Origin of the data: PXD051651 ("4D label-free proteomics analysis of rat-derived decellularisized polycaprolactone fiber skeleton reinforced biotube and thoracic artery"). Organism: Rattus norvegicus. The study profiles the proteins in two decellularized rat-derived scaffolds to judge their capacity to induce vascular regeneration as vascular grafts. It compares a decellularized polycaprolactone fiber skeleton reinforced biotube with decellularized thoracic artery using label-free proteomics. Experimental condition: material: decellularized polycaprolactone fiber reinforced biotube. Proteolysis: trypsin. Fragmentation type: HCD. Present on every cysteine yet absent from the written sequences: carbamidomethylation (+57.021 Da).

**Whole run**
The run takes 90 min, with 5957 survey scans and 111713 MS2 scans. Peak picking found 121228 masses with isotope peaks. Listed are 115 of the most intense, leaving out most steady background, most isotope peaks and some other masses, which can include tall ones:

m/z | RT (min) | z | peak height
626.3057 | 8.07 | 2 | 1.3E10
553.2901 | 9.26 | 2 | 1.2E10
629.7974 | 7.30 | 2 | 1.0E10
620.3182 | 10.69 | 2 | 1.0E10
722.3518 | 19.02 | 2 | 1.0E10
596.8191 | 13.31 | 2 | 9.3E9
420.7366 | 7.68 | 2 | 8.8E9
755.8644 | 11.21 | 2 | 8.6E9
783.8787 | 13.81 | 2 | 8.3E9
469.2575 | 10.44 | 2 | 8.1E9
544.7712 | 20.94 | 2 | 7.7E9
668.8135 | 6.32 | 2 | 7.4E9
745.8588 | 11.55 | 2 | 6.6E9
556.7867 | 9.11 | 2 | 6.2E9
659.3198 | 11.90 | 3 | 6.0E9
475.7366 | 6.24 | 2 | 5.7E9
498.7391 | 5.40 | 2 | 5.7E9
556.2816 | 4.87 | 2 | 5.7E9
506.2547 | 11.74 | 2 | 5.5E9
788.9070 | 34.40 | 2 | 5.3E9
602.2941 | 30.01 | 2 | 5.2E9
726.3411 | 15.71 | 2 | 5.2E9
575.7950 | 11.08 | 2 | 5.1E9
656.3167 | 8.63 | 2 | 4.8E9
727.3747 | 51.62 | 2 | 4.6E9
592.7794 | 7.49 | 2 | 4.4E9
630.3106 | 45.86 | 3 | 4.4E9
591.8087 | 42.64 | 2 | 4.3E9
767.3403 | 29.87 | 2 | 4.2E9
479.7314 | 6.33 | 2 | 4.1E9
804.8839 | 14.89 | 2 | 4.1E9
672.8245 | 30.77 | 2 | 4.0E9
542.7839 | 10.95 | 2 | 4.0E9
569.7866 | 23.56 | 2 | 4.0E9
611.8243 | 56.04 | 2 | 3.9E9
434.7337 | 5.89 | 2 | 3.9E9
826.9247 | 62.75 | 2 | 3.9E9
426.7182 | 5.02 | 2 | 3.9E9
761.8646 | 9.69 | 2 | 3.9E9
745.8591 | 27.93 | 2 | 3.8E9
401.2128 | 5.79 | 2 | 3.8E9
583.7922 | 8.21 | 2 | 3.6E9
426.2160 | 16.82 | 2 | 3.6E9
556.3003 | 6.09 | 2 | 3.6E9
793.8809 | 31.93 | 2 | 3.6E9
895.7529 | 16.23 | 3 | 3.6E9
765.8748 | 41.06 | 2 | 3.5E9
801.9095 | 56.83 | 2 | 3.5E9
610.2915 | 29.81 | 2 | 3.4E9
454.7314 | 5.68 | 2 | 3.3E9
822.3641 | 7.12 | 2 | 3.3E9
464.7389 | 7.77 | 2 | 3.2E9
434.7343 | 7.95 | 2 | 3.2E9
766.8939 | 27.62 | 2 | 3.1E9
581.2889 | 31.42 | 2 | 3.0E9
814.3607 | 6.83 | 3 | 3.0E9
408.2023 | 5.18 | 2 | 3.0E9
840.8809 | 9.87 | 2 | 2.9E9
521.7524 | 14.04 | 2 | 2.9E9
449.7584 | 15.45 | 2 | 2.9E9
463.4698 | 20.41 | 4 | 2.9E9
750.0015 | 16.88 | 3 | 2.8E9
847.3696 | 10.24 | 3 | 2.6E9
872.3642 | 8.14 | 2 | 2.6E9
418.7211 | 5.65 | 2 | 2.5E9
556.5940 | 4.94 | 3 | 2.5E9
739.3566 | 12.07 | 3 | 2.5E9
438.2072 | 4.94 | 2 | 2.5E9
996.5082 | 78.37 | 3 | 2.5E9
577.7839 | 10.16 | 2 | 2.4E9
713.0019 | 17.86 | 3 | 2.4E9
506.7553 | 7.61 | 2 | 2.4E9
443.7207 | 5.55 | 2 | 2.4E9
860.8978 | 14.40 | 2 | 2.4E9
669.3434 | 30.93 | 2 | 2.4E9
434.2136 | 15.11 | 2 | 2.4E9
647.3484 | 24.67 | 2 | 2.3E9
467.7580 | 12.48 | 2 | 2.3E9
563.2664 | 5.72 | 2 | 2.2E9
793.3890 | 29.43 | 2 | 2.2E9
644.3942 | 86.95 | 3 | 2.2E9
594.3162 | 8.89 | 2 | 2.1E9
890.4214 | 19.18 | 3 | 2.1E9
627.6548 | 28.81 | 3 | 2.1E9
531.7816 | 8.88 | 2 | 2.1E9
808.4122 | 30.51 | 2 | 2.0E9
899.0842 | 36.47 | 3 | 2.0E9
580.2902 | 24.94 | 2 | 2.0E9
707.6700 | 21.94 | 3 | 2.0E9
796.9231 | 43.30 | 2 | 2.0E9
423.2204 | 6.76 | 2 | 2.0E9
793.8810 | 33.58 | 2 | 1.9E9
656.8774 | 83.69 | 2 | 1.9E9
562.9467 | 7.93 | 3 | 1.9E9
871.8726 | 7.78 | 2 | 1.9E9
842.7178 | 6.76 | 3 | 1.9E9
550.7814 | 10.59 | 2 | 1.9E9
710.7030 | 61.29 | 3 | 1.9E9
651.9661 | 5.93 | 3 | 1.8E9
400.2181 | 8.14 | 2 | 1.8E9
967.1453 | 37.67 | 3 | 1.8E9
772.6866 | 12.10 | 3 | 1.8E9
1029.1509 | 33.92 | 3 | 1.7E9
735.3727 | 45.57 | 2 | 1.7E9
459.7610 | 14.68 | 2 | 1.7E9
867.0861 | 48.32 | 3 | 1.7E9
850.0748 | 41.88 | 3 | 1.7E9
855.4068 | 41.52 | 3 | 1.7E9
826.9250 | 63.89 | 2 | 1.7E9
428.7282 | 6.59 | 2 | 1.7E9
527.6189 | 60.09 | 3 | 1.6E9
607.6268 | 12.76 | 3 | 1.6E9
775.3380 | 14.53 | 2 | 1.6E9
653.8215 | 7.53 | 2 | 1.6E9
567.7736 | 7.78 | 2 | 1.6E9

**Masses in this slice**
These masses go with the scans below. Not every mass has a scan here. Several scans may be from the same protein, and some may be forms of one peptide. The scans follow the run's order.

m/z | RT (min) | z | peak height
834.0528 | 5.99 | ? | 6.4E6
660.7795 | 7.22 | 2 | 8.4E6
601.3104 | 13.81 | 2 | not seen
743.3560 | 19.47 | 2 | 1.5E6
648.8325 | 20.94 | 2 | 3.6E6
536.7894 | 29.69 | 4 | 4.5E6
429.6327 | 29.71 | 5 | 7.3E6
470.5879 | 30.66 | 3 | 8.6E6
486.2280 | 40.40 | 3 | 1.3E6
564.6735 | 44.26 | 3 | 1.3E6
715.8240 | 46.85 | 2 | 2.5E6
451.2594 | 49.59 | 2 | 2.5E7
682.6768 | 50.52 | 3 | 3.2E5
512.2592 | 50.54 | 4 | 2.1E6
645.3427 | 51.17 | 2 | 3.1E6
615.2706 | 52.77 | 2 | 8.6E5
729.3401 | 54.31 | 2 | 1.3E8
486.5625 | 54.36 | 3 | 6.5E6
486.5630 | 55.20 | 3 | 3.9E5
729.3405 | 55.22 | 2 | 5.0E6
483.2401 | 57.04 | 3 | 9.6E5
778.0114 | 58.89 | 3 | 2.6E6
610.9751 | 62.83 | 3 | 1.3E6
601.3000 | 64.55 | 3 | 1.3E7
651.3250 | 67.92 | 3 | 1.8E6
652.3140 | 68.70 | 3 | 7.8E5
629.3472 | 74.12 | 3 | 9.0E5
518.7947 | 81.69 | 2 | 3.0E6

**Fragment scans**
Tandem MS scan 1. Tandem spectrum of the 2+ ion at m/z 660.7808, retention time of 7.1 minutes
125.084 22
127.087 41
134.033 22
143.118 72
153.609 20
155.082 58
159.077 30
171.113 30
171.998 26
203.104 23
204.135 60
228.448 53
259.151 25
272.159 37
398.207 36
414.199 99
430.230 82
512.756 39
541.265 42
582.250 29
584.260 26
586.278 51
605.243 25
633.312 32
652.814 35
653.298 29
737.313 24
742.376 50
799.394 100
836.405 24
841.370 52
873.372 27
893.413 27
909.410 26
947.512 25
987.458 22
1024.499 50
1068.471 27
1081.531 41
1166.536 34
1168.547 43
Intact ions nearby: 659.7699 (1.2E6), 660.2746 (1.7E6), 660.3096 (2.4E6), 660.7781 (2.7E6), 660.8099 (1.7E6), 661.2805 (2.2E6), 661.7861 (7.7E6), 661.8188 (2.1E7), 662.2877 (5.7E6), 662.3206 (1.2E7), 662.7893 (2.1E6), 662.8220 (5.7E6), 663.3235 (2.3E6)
Best candidate: no confident match

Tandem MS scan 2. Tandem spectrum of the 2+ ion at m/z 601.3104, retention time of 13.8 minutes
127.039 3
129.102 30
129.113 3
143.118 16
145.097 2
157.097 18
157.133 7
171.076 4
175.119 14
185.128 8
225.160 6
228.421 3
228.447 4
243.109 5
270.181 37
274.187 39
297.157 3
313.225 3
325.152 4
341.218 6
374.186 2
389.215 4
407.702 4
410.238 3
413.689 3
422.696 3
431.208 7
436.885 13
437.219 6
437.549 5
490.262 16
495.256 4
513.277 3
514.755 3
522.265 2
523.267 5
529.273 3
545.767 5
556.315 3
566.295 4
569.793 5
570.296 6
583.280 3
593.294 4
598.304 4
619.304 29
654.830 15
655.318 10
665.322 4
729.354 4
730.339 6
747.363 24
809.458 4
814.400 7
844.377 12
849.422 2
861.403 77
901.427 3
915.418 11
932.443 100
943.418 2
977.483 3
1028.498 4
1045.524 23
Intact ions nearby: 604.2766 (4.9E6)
Best candidate: GVIANQETDVR
Assignment confidence: secure
Source protein: Protein C-mannosyl-transferase DPY19L1 (Dpy19l1, D4AD75)
Ion assignments:
- 175.12: y1
- 274.19: y2
- 389.22: y3
- 490.26: y4
- 619.30: y5
- 747.36: y6
- 374.19: y6++
- 861.40: y7
- 431.21: y7++
- 932.44: y8
- 1045.52: y9
- 523.27: y9++
- 157.10: b2
- 270.18: b3
- 341.22: b4
- 729.35: y6-H2O
- 730.34: y6-NH3
- 844.38: y7-NH3
- 422.70: y7-NH3++
- 915.42: y8-NH3
- 1028.50: y9-NH3
- 514.76: y9-NH3++
- 566.30: b6-NH3
- 129.10: a2
- 313.23: a4
- 157.13: internal IA-CO
- 185.13: internal IA
- 243.11: internal NQ
- 129.11: imm(R)

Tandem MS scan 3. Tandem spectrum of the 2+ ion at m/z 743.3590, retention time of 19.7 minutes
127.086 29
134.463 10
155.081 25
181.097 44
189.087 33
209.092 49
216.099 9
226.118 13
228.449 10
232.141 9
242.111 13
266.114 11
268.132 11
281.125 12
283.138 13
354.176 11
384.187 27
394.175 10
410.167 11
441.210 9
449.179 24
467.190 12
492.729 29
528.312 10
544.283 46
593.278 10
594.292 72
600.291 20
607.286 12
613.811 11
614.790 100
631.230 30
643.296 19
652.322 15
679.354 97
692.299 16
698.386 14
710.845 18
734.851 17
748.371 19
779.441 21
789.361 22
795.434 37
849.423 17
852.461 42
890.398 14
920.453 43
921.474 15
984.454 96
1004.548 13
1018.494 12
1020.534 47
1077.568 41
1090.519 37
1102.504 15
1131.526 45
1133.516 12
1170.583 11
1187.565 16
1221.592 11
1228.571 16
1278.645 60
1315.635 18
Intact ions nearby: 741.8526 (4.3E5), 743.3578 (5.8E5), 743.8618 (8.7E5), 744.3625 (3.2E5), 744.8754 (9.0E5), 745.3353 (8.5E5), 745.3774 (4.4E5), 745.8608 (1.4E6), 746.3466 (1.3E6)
Best candidate: unknown

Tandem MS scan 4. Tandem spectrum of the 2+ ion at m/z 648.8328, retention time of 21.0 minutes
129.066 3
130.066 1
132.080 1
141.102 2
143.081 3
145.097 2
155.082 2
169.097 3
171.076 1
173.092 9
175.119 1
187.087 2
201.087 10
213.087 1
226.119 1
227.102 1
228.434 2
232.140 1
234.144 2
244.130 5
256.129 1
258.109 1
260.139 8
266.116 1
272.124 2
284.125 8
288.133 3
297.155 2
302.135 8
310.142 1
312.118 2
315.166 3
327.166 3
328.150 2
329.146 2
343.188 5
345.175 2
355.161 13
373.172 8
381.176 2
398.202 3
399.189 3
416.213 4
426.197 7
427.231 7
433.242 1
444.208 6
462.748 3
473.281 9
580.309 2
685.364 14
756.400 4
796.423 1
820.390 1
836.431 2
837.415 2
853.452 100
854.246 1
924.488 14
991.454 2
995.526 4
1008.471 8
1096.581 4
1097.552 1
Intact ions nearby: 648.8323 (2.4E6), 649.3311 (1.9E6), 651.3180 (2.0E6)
Best candidate: AETAAPAPDGLAGR
Assignment confidence: secure
Source protein: Protein C-mannosyl-transferase DPY19L1 (Dpy19l1, D4AD75)
Ion assignments:
- 175.12: y1
- 232.14: y2
- 473.28: y5
- 685.36: y7
- 343.19: y7++
- 756.40: y8
- 853.45: y9
- 427.23: y9++
- 924.49: y10
- 462.75: y10++
- 995.53: y11
- 1096.58: y12
- 201.09: b2
- 302.14: b3
- 373.17: b4
- 444.21: b5
- 836.43: y9-NH3
- 284.13: b3-H2O
- 355.16: b4-H2O
- 426.20: b5-H2O
- 173.09: a2
- 345.18: a4
- 416.21: a5
- 129.07: internal AG
- 141.10: internal AP-CO
- 143.08: internal AA
- 169.10: internal AP
- 213.09: internal PD
- 226.12: internal TAA-H2O
- 244.13: internal TAA
- 381.18: internal PAPD

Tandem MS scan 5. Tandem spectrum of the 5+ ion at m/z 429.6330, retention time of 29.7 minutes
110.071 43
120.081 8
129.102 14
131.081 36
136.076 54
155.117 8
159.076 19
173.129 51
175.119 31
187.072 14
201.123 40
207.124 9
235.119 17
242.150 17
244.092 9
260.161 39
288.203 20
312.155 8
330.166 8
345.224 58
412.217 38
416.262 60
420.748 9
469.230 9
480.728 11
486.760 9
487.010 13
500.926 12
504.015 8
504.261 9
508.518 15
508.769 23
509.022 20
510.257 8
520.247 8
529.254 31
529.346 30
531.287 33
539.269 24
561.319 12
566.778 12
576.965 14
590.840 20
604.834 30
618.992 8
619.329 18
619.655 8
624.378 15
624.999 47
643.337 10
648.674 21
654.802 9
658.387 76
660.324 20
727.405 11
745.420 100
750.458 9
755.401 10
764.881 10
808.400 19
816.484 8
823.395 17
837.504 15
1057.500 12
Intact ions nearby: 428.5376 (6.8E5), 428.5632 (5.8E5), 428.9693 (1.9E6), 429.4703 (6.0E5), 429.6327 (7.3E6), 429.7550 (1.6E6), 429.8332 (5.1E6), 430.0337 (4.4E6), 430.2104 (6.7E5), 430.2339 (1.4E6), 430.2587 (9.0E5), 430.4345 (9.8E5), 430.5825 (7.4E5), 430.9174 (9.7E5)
Best candidate: LSALRPVVNHPHYEDAGLR
Assignment confidence: secure
Source protein: Protein C-mannosyl-transferase DPY19L1 (Dpy19l1, D4AD75)
Ion assignments:
- 175.12: y1
- 288.20: y2
- 345.22: y3
- 416.26: y4
- 531.29: y5
- 660.32: y6
- 823.40: y7
- 480.73: y8++
- 1057.50: y9
- 529.25: y9++
- 654.80: y11++
- 625.00: y16+++
- 648.67: y17+++
- 201.12: b2
- 576.97: b15+++
- 619.66: b17+++
- 520.25: y9-H2O++
- 173.13: a2
- 131.08: internal SA-CO
- 159.08: internal SA
- 187.07: internal DA
- 207.12: internal HP-CO
- 235.12: internal HP
- 242.15: internal AGL
- 244.09: internal DAG
- 110.07: imm(H)
- 136.08: imm(Y)
Likely also present: LSELQLR, 2+, precursor 429.76. Ions: b3 330.17, y4 529.35, y5 658.39, y6 745.42

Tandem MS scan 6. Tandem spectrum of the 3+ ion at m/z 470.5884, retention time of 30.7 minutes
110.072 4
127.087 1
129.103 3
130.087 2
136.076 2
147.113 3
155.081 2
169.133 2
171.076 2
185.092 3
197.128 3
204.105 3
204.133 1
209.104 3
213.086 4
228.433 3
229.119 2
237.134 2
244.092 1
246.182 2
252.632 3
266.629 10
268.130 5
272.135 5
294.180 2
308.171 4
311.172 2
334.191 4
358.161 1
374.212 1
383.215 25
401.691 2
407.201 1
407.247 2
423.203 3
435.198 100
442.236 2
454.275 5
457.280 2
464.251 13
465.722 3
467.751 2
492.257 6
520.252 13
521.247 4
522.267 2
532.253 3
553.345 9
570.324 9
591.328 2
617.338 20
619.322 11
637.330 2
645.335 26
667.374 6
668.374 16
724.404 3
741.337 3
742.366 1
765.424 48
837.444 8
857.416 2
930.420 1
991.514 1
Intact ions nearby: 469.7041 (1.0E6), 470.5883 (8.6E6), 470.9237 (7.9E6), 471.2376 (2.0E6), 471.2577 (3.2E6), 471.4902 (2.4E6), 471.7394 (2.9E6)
Best candidate: RDYPLPDVAHVK
Assignment confidence: secure
Source protein: Cytochrome c oxidase subunit 4 isoform 1, mitochondrial (Cox4i1, P10888)
Ion assignments:
- 147.11: y1
- 246.18: y2
- 454.28: y4
- 553.35: y5
- 668.37: y6
- 765.42: y7
- 383.22: y7++
- 272.14: b2
- 435.20: b3
- 532.25: b4
- 266.63: b4++
- 645.34: b5
- 857.42: b7
- 129.10: y1-H2O
- 130.09: y1-NH3
- 374.21: y7-H2O++
- 407.20: a3
- 617.34: a5
- 185.09: internal PD-CO
- 209.10: internal AH
- 213.09: internal PD
- 237.13: internal HV
- 308.17: internal VAH
- 520.25: internal PDVAH
- 619.32: internal PDVAHV
- 110.07: imm(H)
- 136.08: imm(Y)

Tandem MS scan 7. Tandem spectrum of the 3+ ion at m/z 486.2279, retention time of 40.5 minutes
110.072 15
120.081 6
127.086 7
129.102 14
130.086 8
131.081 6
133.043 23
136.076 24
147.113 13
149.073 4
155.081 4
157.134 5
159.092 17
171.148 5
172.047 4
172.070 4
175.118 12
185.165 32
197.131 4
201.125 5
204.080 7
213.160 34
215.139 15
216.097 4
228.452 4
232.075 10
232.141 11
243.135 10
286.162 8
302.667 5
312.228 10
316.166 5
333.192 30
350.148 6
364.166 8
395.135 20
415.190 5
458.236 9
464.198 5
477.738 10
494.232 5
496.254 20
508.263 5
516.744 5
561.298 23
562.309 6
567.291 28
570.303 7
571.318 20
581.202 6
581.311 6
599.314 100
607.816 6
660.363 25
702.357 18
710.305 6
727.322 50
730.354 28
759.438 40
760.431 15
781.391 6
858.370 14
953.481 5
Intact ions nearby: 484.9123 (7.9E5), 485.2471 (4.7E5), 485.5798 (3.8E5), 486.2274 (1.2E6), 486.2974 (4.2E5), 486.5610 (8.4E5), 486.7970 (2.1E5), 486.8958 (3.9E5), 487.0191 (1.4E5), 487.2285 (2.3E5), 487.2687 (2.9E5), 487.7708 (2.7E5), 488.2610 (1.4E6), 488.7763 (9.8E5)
Best candidate: AREELMCAYWK
Assignment confidence: secure
Source protein: Adhesion G protein-coupled receptor E5 (Adgre5, A0ABK0LY89)
Ion assignments:
- 147.11: y1
- 333.19: y2
- 496.25: y3
- 567.29: y4
- 727.32: y5
- 364.17: y5++
- 858.37: y6
- 599.31: b5
- 730.35: b6
- 129.10: y1-H2O
- 130.09: y1-NH3
- 316.17: y2-NH3
- 571.32: a5
- 702.36: a6
- 204.08: internal CA-CO
- 215.14: internal EL-CO
- 232.08: internal CA
- 243.14: internal EL
- 350.15: internal YW
- 395.14: internal CAY
- 415.19: internal REE
- 133.04: imm(C(cam))
- 136.08: imm(Y)
- 159.09: imm(W)

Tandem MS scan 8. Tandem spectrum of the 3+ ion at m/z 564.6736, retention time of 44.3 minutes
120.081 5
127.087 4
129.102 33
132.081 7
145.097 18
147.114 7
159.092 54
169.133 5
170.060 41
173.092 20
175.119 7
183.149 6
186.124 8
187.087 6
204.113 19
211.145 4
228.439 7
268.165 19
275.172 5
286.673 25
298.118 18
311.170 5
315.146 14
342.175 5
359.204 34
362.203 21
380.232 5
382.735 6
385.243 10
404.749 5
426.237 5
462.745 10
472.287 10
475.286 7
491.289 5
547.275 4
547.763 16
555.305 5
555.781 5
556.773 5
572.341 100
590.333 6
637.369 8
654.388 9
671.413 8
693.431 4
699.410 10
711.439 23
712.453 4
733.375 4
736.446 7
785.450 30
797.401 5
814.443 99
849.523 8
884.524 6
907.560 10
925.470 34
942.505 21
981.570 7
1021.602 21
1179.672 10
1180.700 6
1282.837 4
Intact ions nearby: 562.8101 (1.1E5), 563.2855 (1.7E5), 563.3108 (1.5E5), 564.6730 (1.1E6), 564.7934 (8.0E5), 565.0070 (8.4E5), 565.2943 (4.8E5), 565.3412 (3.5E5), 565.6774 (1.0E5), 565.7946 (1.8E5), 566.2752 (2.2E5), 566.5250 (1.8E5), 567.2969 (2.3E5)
Best candidate: ATLVKPTPVNVPISQK
Assignment confidence: secure
Source protein: Programmed cell death 6-interacting protein (Pdcd6ip, Q9QZA2)
Ion assignments:
- 147.11: y1
- 275.17: y2
- 362.20: y3
- 475.29: y4
- 572.34: y5
- 286.67: y5++
- 671.41: y6
- 785.45: y7
- 884.52: y8
- 981.57: y9
- 491.29: y9++
- 1179.67: y11
- 590.33: y11++
- 654.39: y12++
- 173.09: b2
- 385.24: b4
- 711.44: b7
- 404.75: b8++
- 907.56: b9
- 1021.60: b10
- 129.10: y1-H2O
- 268.17: b3-H2O
- 693.43: b7-H2O
- 145.10: a2
- 183.15: internal PI-CO
- 211.15: internal PI
- 311.17: internal PVN
- 426.24: internal PISQ

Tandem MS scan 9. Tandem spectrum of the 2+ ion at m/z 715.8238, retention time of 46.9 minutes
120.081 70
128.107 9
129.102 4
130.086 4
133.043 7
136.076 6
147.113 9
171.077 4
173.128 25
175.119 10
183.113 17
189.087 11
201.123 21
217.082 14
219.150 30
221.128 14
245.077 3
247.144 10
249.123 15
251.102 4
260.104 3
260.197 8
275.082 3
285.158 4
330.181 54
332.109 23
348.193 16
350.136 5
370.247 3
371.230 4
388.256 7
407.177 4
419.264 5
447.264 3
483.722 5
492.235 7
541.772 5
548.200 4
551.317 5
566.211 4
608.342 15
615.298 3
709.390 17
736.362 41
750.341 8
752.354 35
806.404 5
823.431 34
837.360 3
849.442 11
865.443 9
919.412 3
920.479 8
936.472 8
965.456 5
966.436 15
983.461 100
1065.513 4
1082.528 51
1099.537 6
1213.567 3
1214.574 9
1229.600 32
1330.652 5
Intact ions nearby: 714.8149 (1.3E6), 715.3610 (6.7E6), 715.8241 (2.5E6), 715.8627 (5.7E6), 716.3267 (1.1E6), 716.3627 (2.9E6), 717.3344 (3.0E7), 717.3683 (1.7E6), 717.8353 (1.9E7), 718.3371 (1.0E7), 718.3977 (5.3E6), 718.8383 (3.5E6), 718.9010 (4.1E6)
Best candidate: SEDYALP(ox)SYVDR
Assignment confidence: uncertain
Source protein: Cytochrome c oxidase subunit 4 isoform 1, mitochondrial (Cox4i1, P10888), if the peptide is right
Ion assignments:
- 175.12: y1
- 752.35: y6
- 865.44: y7
- 936.47: y8
- 1099.54: y9
- 1214.57: y10
- 217.08: b2
- 332.11: b3
- 566.21: b5
- 1082.53: y9-NH3
- 548.20: b5-H2O
- 189.09: a2
- 348.19: internal YAL
- 350.14: internal DYA
- 136.08: imm(Y)

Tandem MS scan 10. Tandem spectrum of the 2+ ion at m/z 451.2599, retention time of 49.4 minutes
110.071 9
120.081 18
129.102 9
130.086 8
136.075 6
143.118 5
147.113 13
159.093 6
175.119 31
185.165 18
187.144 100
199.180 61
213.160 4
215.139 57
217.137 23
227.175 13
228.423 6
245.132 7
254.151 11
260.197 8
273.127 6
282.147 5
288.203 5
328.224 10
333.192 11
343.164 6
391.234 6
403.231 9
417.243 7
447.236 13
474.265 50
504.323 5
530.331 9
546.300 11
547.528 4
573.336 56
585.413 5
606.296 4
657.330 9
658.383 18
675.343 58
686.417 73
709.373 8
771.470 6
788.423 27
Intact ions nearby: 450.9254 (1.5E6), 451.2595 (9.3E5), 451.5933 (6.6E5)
Best candidate: LLEVNWK
Assignment confidence: probable
Source protein: RCG43955, isoform CRA_a (Mboat1, A6J7M5)
Ion assignments:
- 147.11: y1
- 333.19: y2
- 447.24: y3
- 546.30: y4
- 675.34: y5
- 788.42: y6
- 227.18: b2
- 129.10: y1-H2O
- 130.09: y1-NH3
- 657.33: y5-H2O
- 199.18: a2
- 328.22: a3
- 159.09: imm(W)

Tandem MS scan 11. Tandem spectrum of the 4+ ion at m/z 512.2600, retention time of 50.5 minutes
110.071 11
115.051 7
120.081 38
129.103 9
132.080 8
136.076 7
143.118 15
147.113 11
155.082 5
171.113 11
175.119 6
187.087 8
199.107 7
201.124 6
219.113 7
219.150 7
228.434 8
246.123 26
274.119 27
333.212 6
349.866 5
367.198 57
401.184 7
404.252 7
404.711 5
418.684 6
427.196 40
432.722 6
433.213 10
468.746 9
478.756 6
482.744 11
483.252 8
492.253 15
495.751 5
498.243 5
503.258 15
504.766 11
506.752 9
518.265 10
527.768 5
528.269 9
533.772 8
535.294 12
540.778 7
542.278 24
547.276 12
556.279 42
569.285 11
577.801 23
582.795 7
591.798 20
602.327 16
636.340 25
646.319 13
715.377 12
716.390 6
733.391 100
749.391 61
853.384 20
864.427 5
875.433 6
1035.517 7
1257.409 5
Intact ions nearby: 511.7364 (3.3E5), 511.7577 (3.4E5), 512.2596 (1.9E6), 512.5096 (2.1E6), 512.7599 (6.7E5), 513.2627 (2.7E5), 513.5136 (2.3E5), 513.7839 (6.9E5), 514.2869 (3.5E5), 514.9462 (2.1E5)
Best candidate: HSTKPDAVFAGAMPTMASVK
Assignment confidence: secure
Source protein: Protein C-mannosyl-transferase DPY19L1 (Dpy19l1, D4AD75)
Ion assignments:
- 147.11: y1
- 333.21: y3
- 404.25: y4
- 535.29: y5
- 636.34: y6
- 733.39: y7
- 367.20: y7++
- 864.43: y8
- 432.72: y8++
- 492.25: b9++
- 527.77: b10++
- 556.28: b11++
- 591.80: b12++
- 129.10: y1-H2O
- 518.27: y5-NH3
- 715.38: y7-H2O
- 219.11: b4-NH3++
- 483.25: b9-H2O++
- 547.28: b11-H2O++
- 582.80: b12-H2O++
- 143.12: internal AV-CO
- 171.11: internal AV
- 199.11: internal PT
- 401.18: internal AMPT
- 110.07: imm(H)
- 120.08: imm(F)

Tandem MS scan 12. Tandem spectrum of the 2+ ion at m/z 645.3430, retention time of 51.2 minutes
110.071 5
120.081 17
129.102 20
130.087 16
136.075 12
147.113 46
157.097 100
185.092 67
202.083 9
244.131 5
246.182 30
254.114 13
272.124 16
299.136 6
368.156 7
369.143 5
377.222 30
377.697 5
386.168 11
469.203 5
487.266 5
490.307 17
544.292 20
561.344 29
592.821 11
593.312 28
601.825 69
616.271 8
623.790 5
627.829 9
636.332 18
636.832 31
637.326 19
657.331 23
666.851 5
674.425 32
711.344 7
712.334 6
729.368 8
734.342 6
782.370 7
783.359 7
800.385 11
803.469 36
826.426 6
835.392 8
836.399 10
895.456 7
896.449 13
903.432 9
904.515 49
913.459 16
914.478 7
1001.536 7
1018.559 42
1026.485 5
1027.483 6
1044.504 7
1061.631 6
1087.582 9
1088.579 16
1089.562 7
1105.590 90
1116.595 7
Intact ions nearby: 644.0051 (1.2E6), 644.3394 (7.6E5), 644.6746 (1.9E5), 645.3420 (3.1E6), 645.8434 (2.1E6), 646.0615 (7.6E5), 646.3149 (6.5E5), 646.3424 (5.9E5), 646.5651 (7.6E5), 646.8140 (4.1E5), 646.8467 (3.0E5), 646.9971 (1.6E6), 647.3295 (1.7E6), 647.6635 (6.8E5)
Best candidate: SPSNTELALMVK
Assignment confidence: secure
Source protein: Adhesion G protein-coupled receptor E5 (Adgre5, A0ABK0LY89)
Ion assignments:
- 147.11: y1
- 246.18: y2
- 377.22: y3
- 490.31: y4
- 561.34: y5
- 674.43: y6
- 803.47: y7
- 904.52: y8
- 1018.56: y9
- 1105.59: y10
- 601.83: y11++
- 185.09: b2
- 272.12: b3
- 386.17: b4
- 800.39: b8
- 913.46: b9
- 1044.50: b10
- 129.10: y1-H2O
- 130.09: y1-NH3
- 1001.54: y9-NH3
- 1087.58: y10-H2O
- 544.29: y10-H2O++
- 592.82: y11-H2O++
- 593.31: y11-NH3++
- 254.11: b3-H2O
- 368.16: b4-H2O
- 369.14: b4-NH3
- 469.20: b5-H2O
- 782.37: b8-H2O
- 783.36: b8-NH3
- 895.46: b9-H2O
- 1026.49: b10-H2O
- 1027.48: b10-NH3
- 157.10: a2
- 244.13: a3
- 636.33: prec-H2O++
- 636.83: prec-NH3++
- 202.08: internal SN
- 299.14: internal PSN

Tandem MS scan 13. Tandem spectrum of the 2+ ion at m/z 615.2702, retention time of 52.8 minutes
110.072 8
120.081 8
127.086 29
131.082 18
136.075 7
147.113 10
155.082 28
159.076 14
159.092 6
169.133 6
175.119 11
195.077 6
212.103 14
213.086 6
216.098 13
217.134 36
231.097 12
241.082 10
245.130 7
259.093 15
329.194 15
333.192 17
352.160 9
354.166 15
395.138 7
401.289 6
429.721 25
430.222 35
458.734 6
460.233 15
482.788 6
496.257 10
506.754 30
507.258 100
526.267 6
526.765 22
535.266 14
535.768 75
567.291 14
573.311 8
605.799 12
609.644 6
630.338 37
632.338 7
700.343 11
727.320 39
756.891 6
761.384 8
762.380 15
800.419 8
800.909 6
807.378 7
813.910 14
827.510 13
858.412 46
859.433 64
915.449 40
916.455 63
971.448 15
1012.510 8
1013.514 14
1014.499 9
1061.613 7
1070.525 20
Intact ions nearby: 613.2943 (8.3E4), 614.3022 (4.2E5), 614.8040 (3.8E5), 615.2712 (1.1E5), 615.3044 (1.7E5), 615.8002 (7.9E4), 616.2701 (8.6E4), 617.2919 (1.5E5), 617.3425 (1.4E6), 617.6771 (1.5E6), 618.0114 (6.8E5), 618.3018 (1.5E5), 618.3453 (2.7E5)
Compared with scan 7, the neutral mass is about 227.14 Da lighter. The peaks in common include that scan's y1, y2, y3, y4 and y5.
Best candidate: EELMCAYWK
Assignment confidence: probable
Source protein: Adhesion G protein-coupled receptor E5 (Adgre5, A0ABK0LY89)
Ion assignments:
- 147.11: y1
- 333.19: y2
- 496.26: y3
- 567.29: y4
- 727.32: y5
- 971.45: y7
- 259.09: b2
- 241.08: b2-H2O
- 354.17: b3-H2O
- 231.10: a2
- 136.08: imm(Y)
- 159.09: imm(W)

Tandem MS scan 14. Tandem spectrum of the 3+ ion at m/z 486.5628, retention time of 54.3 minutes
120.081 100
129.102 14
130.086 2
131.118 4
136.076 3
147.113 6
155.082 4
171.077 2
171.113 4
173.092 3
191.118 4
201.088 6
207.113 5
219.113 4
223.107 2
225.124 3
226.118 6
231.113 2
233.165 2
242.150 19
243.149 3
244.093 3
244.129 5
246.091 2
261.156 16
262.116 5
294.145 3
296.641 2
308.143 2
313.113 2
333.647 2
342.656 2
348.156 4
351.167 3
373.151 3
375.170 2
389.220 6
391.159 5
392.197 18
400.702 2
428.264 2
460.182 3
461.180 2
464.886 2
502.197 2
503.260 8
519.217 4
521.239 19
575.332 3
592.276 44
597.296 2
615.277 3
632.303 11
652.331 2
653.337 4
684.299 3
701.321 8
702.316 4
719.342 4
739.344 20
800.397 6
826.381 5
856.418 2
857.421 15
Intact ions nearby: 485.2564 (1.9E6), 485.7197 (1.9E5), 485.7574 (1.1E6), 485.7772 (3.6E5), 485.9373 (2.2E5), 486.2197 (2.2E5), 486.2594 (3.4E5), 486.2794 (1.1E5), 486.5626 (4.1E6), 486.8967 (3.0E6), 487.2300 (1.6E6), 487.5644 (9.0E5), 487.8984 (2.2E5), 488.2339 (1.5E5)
Best candidate: IQFNESFAEMNK
Assignment confidence: secure
Source protein: Cytochrome c oxidase subunit 4 isoform 1, mitochondrial (Cox4i1, P10888)
Ion assignments:
- 147.11: y1
- 261.16: y2
- 392.20: y3
- 521.24: y4
- 592.28: y5
- 296.64: y5++
- 739.34: y6
- 826.38: y7
- 242.15: b2
- 389.22: b3
- 503.26: b4
- 632.30: b5
- 719.34: b6
- 129.10: y1-H2O
- 130.09: y1-NH3
- 244.13: y2-NH3
- 375.17: y3-NH3
- 225.12: b2-NH3
- 615.28: b5-NH3
- 701.32: b6-H2O
- 702.32: b6-NH3
- 173.09: internal AE-CO
- 191.12: internal FA-CO
- 201.09: internal AE
- 219.11: internal FA
- 244.09: internal NE
- 246.09: internal MN
- 262.12: internal FN
- 348.16: internal FAE
- 373.15: internal FNE-H2O
- 391.16: internal FNE
- 519.22: internal QFNE
- 120.08: imm(F)

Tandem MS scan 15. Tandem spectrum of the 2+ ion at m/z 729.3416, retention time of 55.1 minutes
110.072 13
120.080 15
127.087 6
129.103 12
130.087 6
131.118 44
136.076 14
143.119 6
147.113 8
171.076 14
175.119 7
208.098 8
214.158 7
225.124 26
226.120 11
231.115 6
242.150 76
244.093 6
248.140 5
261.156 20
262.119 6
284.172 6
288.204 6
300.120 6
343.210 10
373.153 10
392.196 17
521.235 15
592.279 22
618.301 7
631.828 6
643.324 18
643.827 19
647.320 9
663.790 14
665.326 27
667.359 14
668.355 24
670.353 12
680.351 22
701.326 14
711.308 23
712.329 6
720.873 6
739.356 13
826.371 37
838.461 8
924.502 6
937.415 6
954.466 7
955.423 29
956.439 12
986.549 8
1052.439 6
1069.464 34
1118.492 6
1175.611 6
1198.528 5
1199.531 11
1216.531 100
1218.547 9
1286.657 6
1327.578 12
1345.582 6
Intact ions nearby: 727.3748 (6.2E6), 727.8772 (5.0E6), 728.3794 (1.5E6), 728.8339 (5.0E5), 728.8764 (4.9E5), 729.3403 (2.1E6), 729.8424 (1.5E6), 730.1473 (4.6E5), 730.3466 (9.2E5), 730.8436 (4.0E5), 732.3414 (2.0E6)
Same neutral mass as scan 14, at another charge. The peaks in common include scan 14's b2, y1, y2, y3, y4, y5, y6 and y7.
Best candidate: IQFNESFAEMNK
Assignment confidence: secure
Source protein: Cytochrome c oxidase subunit 4 isoform 1, mitochondrial (Cox4i1, P10888)
Ion assignments:
- 147.11: y1
- 261.16: y2
- 392.20: y3
- 521.24: y4
- 592.28: y5
- 739.36: y6
- 826.37: y7
- 955.42: y8
- 1069.46: y9
- 1216.53: y10
- 242.15: b2
- 129.10: y1-H2O
- 130.09: y1-NH3
- 937.42: y8-H2O
- 1052.44: y9-NH3
- 1198.53: y10-H2O
- 1327.58: y11-NH3
- 663.79: y11-H2O++
- 225.12: b2-NH3
- 701.33: b6-H2O
- 214.16: a2
- 244.09: internal NE
- 262.12: internal FN
- 120.08: imm(F)

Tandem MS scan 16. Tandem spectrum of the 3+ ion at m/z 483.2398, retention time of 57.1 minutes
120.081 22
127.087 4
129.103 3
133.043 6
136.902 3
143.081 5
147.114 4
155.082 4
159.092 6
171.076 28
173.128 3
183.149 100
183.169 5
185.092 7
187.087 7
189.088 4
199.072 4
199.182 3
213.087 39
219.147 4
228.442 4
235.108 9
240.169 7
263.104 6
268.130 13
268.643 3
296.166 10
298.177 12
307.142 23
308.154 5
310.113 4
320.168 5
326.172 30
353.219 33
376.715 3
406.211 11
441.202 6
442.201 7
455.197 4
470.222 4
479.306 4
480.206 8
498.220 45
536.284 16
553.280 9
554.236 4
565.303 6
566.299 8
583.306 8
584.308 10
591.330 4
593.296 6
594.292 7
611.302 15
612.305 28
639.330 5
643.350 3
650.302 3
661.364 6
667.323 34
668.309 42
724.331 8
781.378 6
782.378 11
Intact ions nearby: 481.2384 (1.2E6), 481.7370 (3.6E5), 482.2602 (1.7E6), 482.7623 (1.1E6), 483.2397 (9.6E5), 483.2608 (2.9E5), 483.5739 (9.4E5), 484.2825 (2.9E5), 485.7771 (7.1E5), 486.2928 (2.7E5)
Best candidate: ILHGDMIDFVCK
Assignment confidence: secure
Source protein: Coagulation factor XIII B chain (F13b, B1H260)
Ion assignments:
- 147.11: y1
- 307.14: y2
- 406.21: y3
- 553.28: y4
- 668.31: y5
- 781.38: y6
- 536.28: b5
- 268.64: b5++
- 667.32: b6
- 129.10: y1-H2O
- 650.30: y5-H2O
- 199.18: a2
- 639.33: a6
- 310.11: internal HGD
- 120.08: imm(F)
- 133.04: imm(C(cam))

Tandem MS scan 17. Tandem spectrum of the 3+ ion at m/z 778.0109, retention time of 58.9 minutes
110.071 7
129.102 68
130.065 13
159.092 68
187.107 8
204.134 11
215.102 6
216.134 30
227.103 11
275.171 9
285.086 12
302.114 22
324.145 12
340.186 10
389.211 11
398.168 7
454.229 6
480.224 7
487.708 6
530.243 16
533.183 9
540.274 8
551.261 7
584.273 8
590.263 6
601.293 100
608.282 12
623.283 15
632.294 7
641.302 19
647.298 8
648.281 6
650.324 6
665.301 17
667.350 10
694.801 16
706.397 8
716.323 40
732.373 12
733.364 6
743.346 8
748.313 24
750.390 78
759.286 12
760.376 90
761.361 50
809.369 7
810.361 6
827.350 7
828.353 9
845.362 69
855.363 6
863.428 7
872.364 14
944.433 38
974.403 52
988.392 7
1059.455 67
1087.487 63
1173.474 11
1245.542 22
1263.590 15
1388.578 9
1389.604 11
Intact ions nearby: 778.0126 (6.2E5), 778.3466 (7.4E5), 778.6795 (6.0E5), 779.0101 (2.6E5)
Best candidate: SKPGCSMPEIWDVEDPDNAGK
Assignment confidence: secure
Source protein: Protein C-mannosyl-transferase DPY19L1 (Dpy19l1, D4AD75)
Ion assignments:
- 204.13: y2
- 275.17: y3
- 389.21: y4
- 601.29: y6
- 716.32: y7
- 944.43: y9
- 1059.46: y10
- 1245.54: y11
- 623.28: y11++
- 216.13: b2
- 530.24: b5
- 748.31: b7
- 845.36: b8
- 974.40: b9
- 487.71: b9++
- 1087.49: b10
- 1388.58: b12
- 694.80: b12++
- 129.10: y1-H2O
- 187.11: y2-NH3
- 584.27: y6-NH3
- 827.35: b8-H2O
- 215.10: internal DV
- 227.10: internal PE
- 302.11: internal WD
- 340.19: internal PEI
- 398.17: internal PDNA
- 533.18: internal PGCSM
- 159.09: imm(W)

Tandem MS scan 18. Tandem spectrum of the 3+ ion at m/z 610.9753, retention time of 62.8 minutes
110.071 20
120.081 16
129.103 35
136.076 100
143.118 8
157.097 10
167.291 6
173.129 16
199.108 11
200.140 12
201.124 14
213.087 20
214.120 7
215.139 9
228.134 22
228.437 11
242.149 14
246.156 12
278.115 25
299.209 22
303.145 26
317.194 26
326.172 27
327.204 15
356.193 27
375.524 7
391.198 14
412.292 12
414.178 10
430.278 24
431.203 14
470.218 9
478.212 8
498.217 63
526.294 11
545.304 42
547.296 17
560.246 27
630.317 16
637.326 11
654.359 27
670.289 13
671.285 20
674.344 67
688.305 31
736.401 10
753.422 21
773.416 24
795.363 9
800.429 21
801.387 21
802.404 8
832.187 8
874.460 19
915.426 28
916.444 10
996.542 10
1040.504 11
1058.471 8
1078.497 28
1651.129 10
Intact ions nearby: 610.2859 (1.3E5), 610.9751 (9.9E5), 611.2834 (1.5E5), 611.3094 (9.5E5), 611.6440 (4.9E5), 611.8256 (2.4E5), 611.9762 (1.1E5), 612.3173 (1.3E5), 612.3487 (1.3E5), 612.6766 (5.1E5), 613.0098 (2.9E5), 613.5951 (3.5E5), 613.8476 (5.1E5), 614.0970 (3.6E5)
Best candidate: VQQLQGVYNLQEQHF
Assignment confidence: secure
Source protein: Zinc transporter 7 (Slc30a7, Q5BJM8)
Ion assignments:
- 303.15: y2
- 431.20: y3
- 560.25: y4
- 688.31: y5
- 801.39: y6
- 915.43: y7
- 1078.50: y8
- 802.40: y13++
- 228.13: b2
- 356.19: b3
- 654.36: b6
- 753.42: b7
- 414.18: y3-NH3
- 670.29: y5-H2O
- 671.29: y5-NH3
- 637.33: b6-NH3
- 736.40: b7-NH3
- 200.14: a2
- 129.10: internal GV-CO
- 157.10: internal GV
- 242.15: internal QL
- 278.12: internal YN
- 391.20: internal YNL
- 110.07: imm(H)
- 120.08: imm(F)
- 136.08: imm(Y)

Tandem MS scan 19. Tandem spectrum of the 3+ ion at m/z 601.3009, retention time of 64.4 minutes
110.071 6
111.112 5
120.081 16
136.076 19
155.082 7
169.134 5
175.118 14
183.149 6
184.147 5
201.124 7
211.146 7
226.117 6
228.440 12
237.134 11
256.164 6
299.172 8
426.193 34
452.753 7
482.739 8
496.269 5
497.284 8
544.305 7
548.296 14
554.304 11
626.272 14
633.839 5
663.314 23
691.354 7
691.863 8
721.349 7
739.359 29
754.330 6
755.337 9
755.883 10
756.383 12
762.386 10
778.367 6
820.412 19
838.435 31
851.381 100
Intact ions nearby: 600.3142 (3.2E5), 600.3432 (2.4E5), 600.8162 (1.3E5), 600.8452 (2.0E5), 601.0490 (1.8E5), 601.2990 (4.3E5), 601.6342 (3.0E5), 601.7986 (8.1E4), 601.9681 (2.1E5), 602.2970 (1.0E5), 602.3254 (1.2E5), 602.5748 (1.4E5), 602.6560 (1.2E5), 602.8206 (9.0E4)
Best candidate: TPPSLENVLPQCYQR
Assignment confidence: secure
Source protein: Zinc transporter 7 (Slc30a7, Q5BJM8)
Ion assignments:
- 175.12: y1
- 626.27: y4
- 754.33: y5
- 851.38: y6
- 426.19: y6++
- 482.74: y7++
- 496.27: b5
- 739.36: b7
- 838.44: b8
- 721.35: b7-H2O
- 820.41: b8-H2O
- 183.15: internal LP-CO
- 201.12: internal SL
- 211.15: internal LP
- 226.12: internal PQ
- 136.08: imm(Y)

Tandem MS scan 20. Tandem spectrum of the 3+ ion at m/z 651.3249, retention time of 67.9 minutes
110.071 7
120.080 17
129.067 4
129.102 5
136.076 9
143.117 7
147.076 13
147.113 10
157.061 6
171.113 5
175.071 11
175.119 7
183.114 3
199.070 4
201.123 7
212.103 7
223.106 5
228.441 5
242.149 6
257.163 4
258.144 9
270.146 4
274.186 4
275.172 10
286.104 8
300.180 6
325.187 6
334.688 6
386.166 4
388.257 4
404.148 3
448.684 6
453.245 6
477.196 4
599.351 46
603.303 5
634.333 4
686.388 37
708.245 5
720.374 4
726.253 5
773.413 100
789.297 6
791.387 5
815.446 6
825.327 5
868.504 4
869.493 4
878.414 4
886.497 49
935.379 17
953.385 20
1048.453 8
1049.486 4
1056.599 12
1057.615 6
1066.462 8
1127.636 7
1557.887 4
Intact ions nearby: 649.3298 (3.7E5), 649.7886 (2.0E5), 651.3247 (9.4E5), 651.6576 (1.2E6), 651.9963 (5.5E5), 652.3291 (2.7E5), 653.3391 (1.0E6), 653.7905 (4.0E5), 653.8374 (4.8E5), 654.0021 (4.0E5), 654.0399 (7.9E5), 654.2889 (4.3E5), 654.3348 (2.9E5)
Best candidate: SSEN(deam)GYSVAGILSSPNIQK
Assignment confidence: probable
Source protein: Adhesion G protein-coupled receptor E5 (Adgre5, A0ABK0LY89)
Ion assignments:
- 147.11: y1
- 275.17: y2
- 388.26: y3
- 599.35: y5
- 300.18: y5++
- 686.39: y6
- 773.41: y7
- 886.50: y8
- 1056.60: y10
- 1127.64: y11
- 175.07: b2
- 726.25: b7
- 825.33: b8
- 953.39: b10
- 1066.46: b11
- 129.10: y1-H2O
- 257.16: y2-H2O
- 258.14: y2-NH3
- 334.69: y6-H2O++
- 157.06: b2-H2O
- 286.10: b3-H2O
- 708.25: b7-H2O
- 935.38: b10-H2O
- 1048.45: b11-H2O
- 147.08: a2
- 129.07: internal AG
- 143.12: internal VA-CO
- 171.11: internal VA
- 183.11: internal LS-H2O
- 201.12: internal LS
- 212.10: internal PN
- 242.15: internal IQ
- 325.19: internal PNI
- 386.17: internal SSPN
- 453.25: internal PNIQ
- 136.08: imm(Y)

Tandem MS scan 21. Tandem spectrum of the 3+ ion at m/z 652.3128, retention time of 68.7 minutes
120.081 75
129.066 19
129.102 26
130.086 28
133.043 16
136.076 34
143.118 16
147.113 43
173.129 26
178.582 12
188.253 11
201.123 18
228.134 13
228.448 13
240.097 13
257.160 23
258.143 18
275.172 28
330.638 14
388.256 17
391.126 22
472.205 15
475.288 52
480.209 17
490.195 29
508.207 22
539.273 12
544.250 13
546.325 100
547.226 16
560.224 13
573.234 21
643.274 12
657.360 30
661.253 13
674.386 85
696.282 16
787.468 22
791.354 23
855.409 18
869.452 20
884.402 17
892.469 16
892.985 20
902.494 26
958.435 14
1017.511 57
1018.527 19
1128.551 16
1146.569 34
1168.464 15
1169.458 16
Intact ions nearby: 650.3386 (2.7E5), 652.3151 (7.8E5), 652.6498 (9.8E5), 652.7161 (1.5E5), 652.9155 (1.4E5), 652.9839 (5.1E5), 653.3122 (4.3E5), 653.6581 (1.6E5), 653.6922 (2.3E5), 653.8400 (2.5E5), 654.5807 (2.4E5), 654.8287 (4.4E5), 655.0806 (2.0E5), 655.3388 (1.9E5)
Best candidate: SSM(ox)SVTSLEDDLQASIQK
Assignment confidence: secure
Source protein: Sideroflexin-1 (Sfxn1, Q63965)
Ion assignments:
- 147.11: y1
- 275.17: y2
- 388.26: y3
- 475.29: y4
- 546.33: y5
- 674.39: y6
- 787.47: y7
- 902.49: y8
- 1146.57: y10
- 508.21: b5
- 696.28: b7
- 1168.46: b11
- 129.10: y1-H2O
- 130.09: y1-NH3
- 257.16: y2-H2O
- 258.14: y2-NH3
- 657.36: y6-NH3
- 1128.55: y10-H2O
- 391.13: b4-H2O
- 490.20: b5-H2O
- 791.35: b8-H2O
- 480.21: a5
- 173.13: internal VT-CO
- 201.12: internal VT
- 472.21: internal DDLQ
- 1169.46: b11 isotope

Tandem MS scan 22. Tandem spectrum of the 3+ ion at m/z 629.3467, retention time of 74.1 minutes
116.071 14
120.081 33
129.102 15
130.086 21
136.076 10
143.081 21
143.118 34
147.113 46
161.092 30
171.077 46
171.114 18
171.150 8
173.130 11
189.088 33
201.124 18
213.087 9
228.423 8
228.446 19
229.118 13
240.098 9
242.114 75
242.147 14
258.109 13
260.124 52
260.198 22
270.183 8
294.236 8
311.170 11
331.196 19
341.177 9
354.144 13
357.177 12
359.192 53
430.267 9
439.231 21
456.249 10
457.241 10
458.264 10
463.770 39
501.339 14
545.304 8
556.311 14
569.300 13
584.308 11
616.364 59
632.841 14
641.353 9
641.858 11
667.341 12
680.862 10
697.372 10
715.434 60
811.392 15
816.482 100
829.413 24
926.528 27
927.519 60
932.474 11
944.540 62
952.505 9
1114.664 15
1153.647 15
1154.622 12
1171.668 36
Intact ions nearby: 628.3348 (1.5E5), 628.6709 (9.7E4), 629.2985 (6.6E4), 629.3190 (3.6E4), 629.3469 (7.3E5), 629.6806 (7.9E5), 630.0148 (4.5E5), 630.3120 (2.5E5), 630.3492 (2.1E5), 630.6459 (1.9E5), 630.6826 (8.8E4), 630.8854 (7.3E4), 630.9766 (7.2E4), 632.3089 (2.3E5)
Best candidate: STAVVEQGGIQTVDQLIK
Assignment confidence: secure
Source protein: Programmed cell death 6-interacting protein (Pdcd6ip, Q9QZA2)
Ion assignments:
- 147.11: y1
- 260.20: y2
- 501.34: y4
- 616.36: y5
- 715.43: y6
- 816.48: y7
- 944.54: y8
- 1171.67: y11
- 189.09: b2
- 260.12: b3
- 359.19: b4
- 458.26: b5
- 829.41: b9
- 129.10: y1-H2O
- 130.09: y1-NH3
- 926.53: y8-H2O
- 927.52: y8-NH3
- 463.77: y8-H2O++
- 1153.65: y11-H2O
- 641.86: y12-NH3++
- 171.08: b2-H2O
- 242.11: b3-H2O
- 341.18: b4-H2O
- 811.39: b9-H2O
- 161.09: a2
- 331.20: a4
- 430.27: a5
- 143.12: internal AV-CO
- 171.11: internal AV
- 173.13: internal TV-CO
- 201.12: internal TV
- 229.12: internal VE
- 240.10: internal EQ-H2O
- 242.15: internal IQ
- 258.11: internal EQ
- 270.18: internal AVV
- 357.18: internal VEQ

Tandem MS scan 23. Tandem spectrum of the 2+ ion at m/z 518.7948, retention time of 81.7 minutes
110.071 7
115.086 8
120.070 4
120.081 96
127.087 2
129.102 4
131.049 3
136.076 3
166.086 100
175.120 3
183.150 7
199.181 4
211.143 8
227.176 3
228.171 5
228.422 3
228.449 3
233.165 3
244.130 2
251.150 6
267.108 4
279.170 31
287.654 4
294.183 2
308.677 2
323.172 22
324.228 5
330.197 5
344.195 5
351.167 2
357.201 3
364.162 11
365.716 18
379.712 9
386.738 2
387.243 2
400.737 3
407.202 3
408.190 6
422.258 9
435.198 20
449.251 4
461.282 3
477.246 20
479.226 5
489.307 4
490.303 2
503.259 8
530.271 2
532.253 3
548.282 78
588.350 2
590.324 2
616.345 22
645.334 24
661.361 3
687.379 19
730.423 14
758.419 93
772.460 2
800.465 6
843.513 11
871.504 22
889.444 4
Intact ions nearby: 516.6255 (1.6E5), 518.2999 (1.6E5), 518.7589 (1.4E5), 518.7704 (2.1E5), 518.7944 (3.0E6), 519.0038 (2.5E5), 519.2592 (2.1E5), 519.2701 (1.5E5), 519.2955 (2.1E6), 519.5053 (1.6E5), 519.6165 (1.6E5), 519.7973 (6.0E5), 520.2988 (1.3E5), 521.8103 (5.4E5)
Best candidate: APEHIPLLF
Assignment confidence: probable
Source protein: All-trans-retinol 13,14-reductase (Retsat, Q8VHE9)
Ion assignments:
- 166.09: y1
- 279.17: y2
- 489.31: y4
- 435.20: b4
- 548.28: b5
- 645.33: b6
- 323.17: b6++
- 758.42: b7
- 379.71: b7++
- 871.50: b8
- 530.27: b5-H2O
- 407.20: a4
- 730.42: a7
- 843.51: a8
- 183.15: internal IP-CO
- 199.18: internal LL-CO
- 211.14: internal IP
- 227.18: internal LL
- 251.15: internal HI
- 267.11: internal EH
- 324.23: internal IPL
- 364.16: internal PEH
- 477.25: internal PEHI
- 687.38: internal PEHIPL
- 110.07: imm(H)
- 120.08: imm(F)

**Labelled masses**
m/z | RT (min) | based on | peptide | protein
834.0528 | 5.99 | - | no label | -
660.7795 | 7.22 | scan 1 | no label | -
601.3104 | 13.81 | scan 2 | GVIANQETDVR | Dpy19l1
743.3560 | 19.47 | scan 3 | no label | -
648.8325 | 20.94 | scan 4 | AETAAPAPDGLAGR | Dpy19l1
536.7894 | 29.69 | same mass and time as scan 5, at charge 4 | LSALRPVVNHPHYEDAGLR | Dpy19l1
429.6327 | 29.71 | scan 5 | LSALRPVVNHPHYEDAGLR | Dpy19l1
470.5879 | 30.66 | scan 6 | RDYPLPDVAHVK | Cox4i1
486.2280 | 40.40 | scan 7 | AREELMCAYWK | Adgre5
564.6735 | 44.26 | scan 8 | ATLVKPTPVNVPISQK | Pdcd6ip
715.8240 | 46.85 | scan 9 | SEDYALP(ox)SYVDR (uncertain) | Cox4i1, if the peptide is right
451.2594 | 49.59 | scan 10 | LLEVNWK | Mboat1
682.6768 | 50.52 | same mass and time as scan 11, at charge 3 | HSTKPDAVFAGAMPTMASVK | Dpy19l1
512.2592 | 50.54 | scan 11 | HSTKPDAVFAGAMPTMASVK | Dpy19l1
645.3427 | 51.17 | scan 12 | SPSNTELALMVK | Adgre5
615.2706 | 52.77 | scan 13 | EELMCAYWK | Adgre5
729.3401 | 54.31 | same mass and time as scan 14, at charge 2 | IQFNESFAEMNK | Cox4i1
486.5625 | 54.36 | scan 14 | IQFNESFAEMNK | Cox4i1
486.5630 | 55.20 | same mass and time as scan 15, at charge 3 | IQFNESFAEMNK | Cox4i1
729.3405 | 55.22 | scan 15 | IQFNESFAEMNK | Cox4i1
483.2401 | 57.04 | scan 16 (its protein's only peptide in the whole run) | ILHGDMIDFVCK | F13b (rests on one peptide)
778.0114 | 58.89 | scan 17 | SKPGCSMPEIWDVEDPDNAGK | Dpy19l1
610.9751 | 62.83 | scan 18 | VQQLQGVYNLQEQHF | Slc30a7
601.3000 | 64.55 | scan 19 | TPPSLENVLPQCYQR | Slc30a7
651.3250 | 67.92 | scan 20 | SSEN(deam)GYSVAGILSSPNIQK | Adgre5
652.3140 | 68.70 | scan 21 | SSM(ox)SVTSLEDDLQASIQK | Sfxn1
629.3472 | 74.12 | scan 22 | STAVVEQGGIQTVDQLIK | Pdcd6ip
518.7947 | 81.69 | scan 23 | APEHIPLLF | Retsat

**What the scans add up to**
- Scans 2, 4, 5, 11 and 17: 5 peptides of Protein C-mannosyl-transferase DPY19L1 (Dpy19l1, D4AD75). These scans cover residues 60-73, 503-513, 615-653 and 694-714 of its 746 residues.
- Scans 6, 14 and 15: 2 peptides of Cytochrome c oxidase subunit 4 isoform 1, mitochondrial (Cox4i1, P10888). These scans cover residues 42-53 and 84-95 of its 169 residues. Scan 9 may belong here too.
- Scans 7, 12, 13 and 20: 4 peptides of Adhesion G protein-coupled receptor E5 (Adgre5, A0ABK0LY89). These scans cover residues 437-448, 477-495 and 561-571 of its 903 residues.
- Scans 8 and 22: 2 peptides of Programmed cell death 6-interacting protein (Pdcd6ip, Q9QZA2). These scans cover residues 340-355 and 426-443 of its 873 residues.
- Scans 18 and 19: 2 peptides of Zinc transporter 7 (Slc30a7, Q5BJM8). These scans cover residues 299-328 of its 378 residues.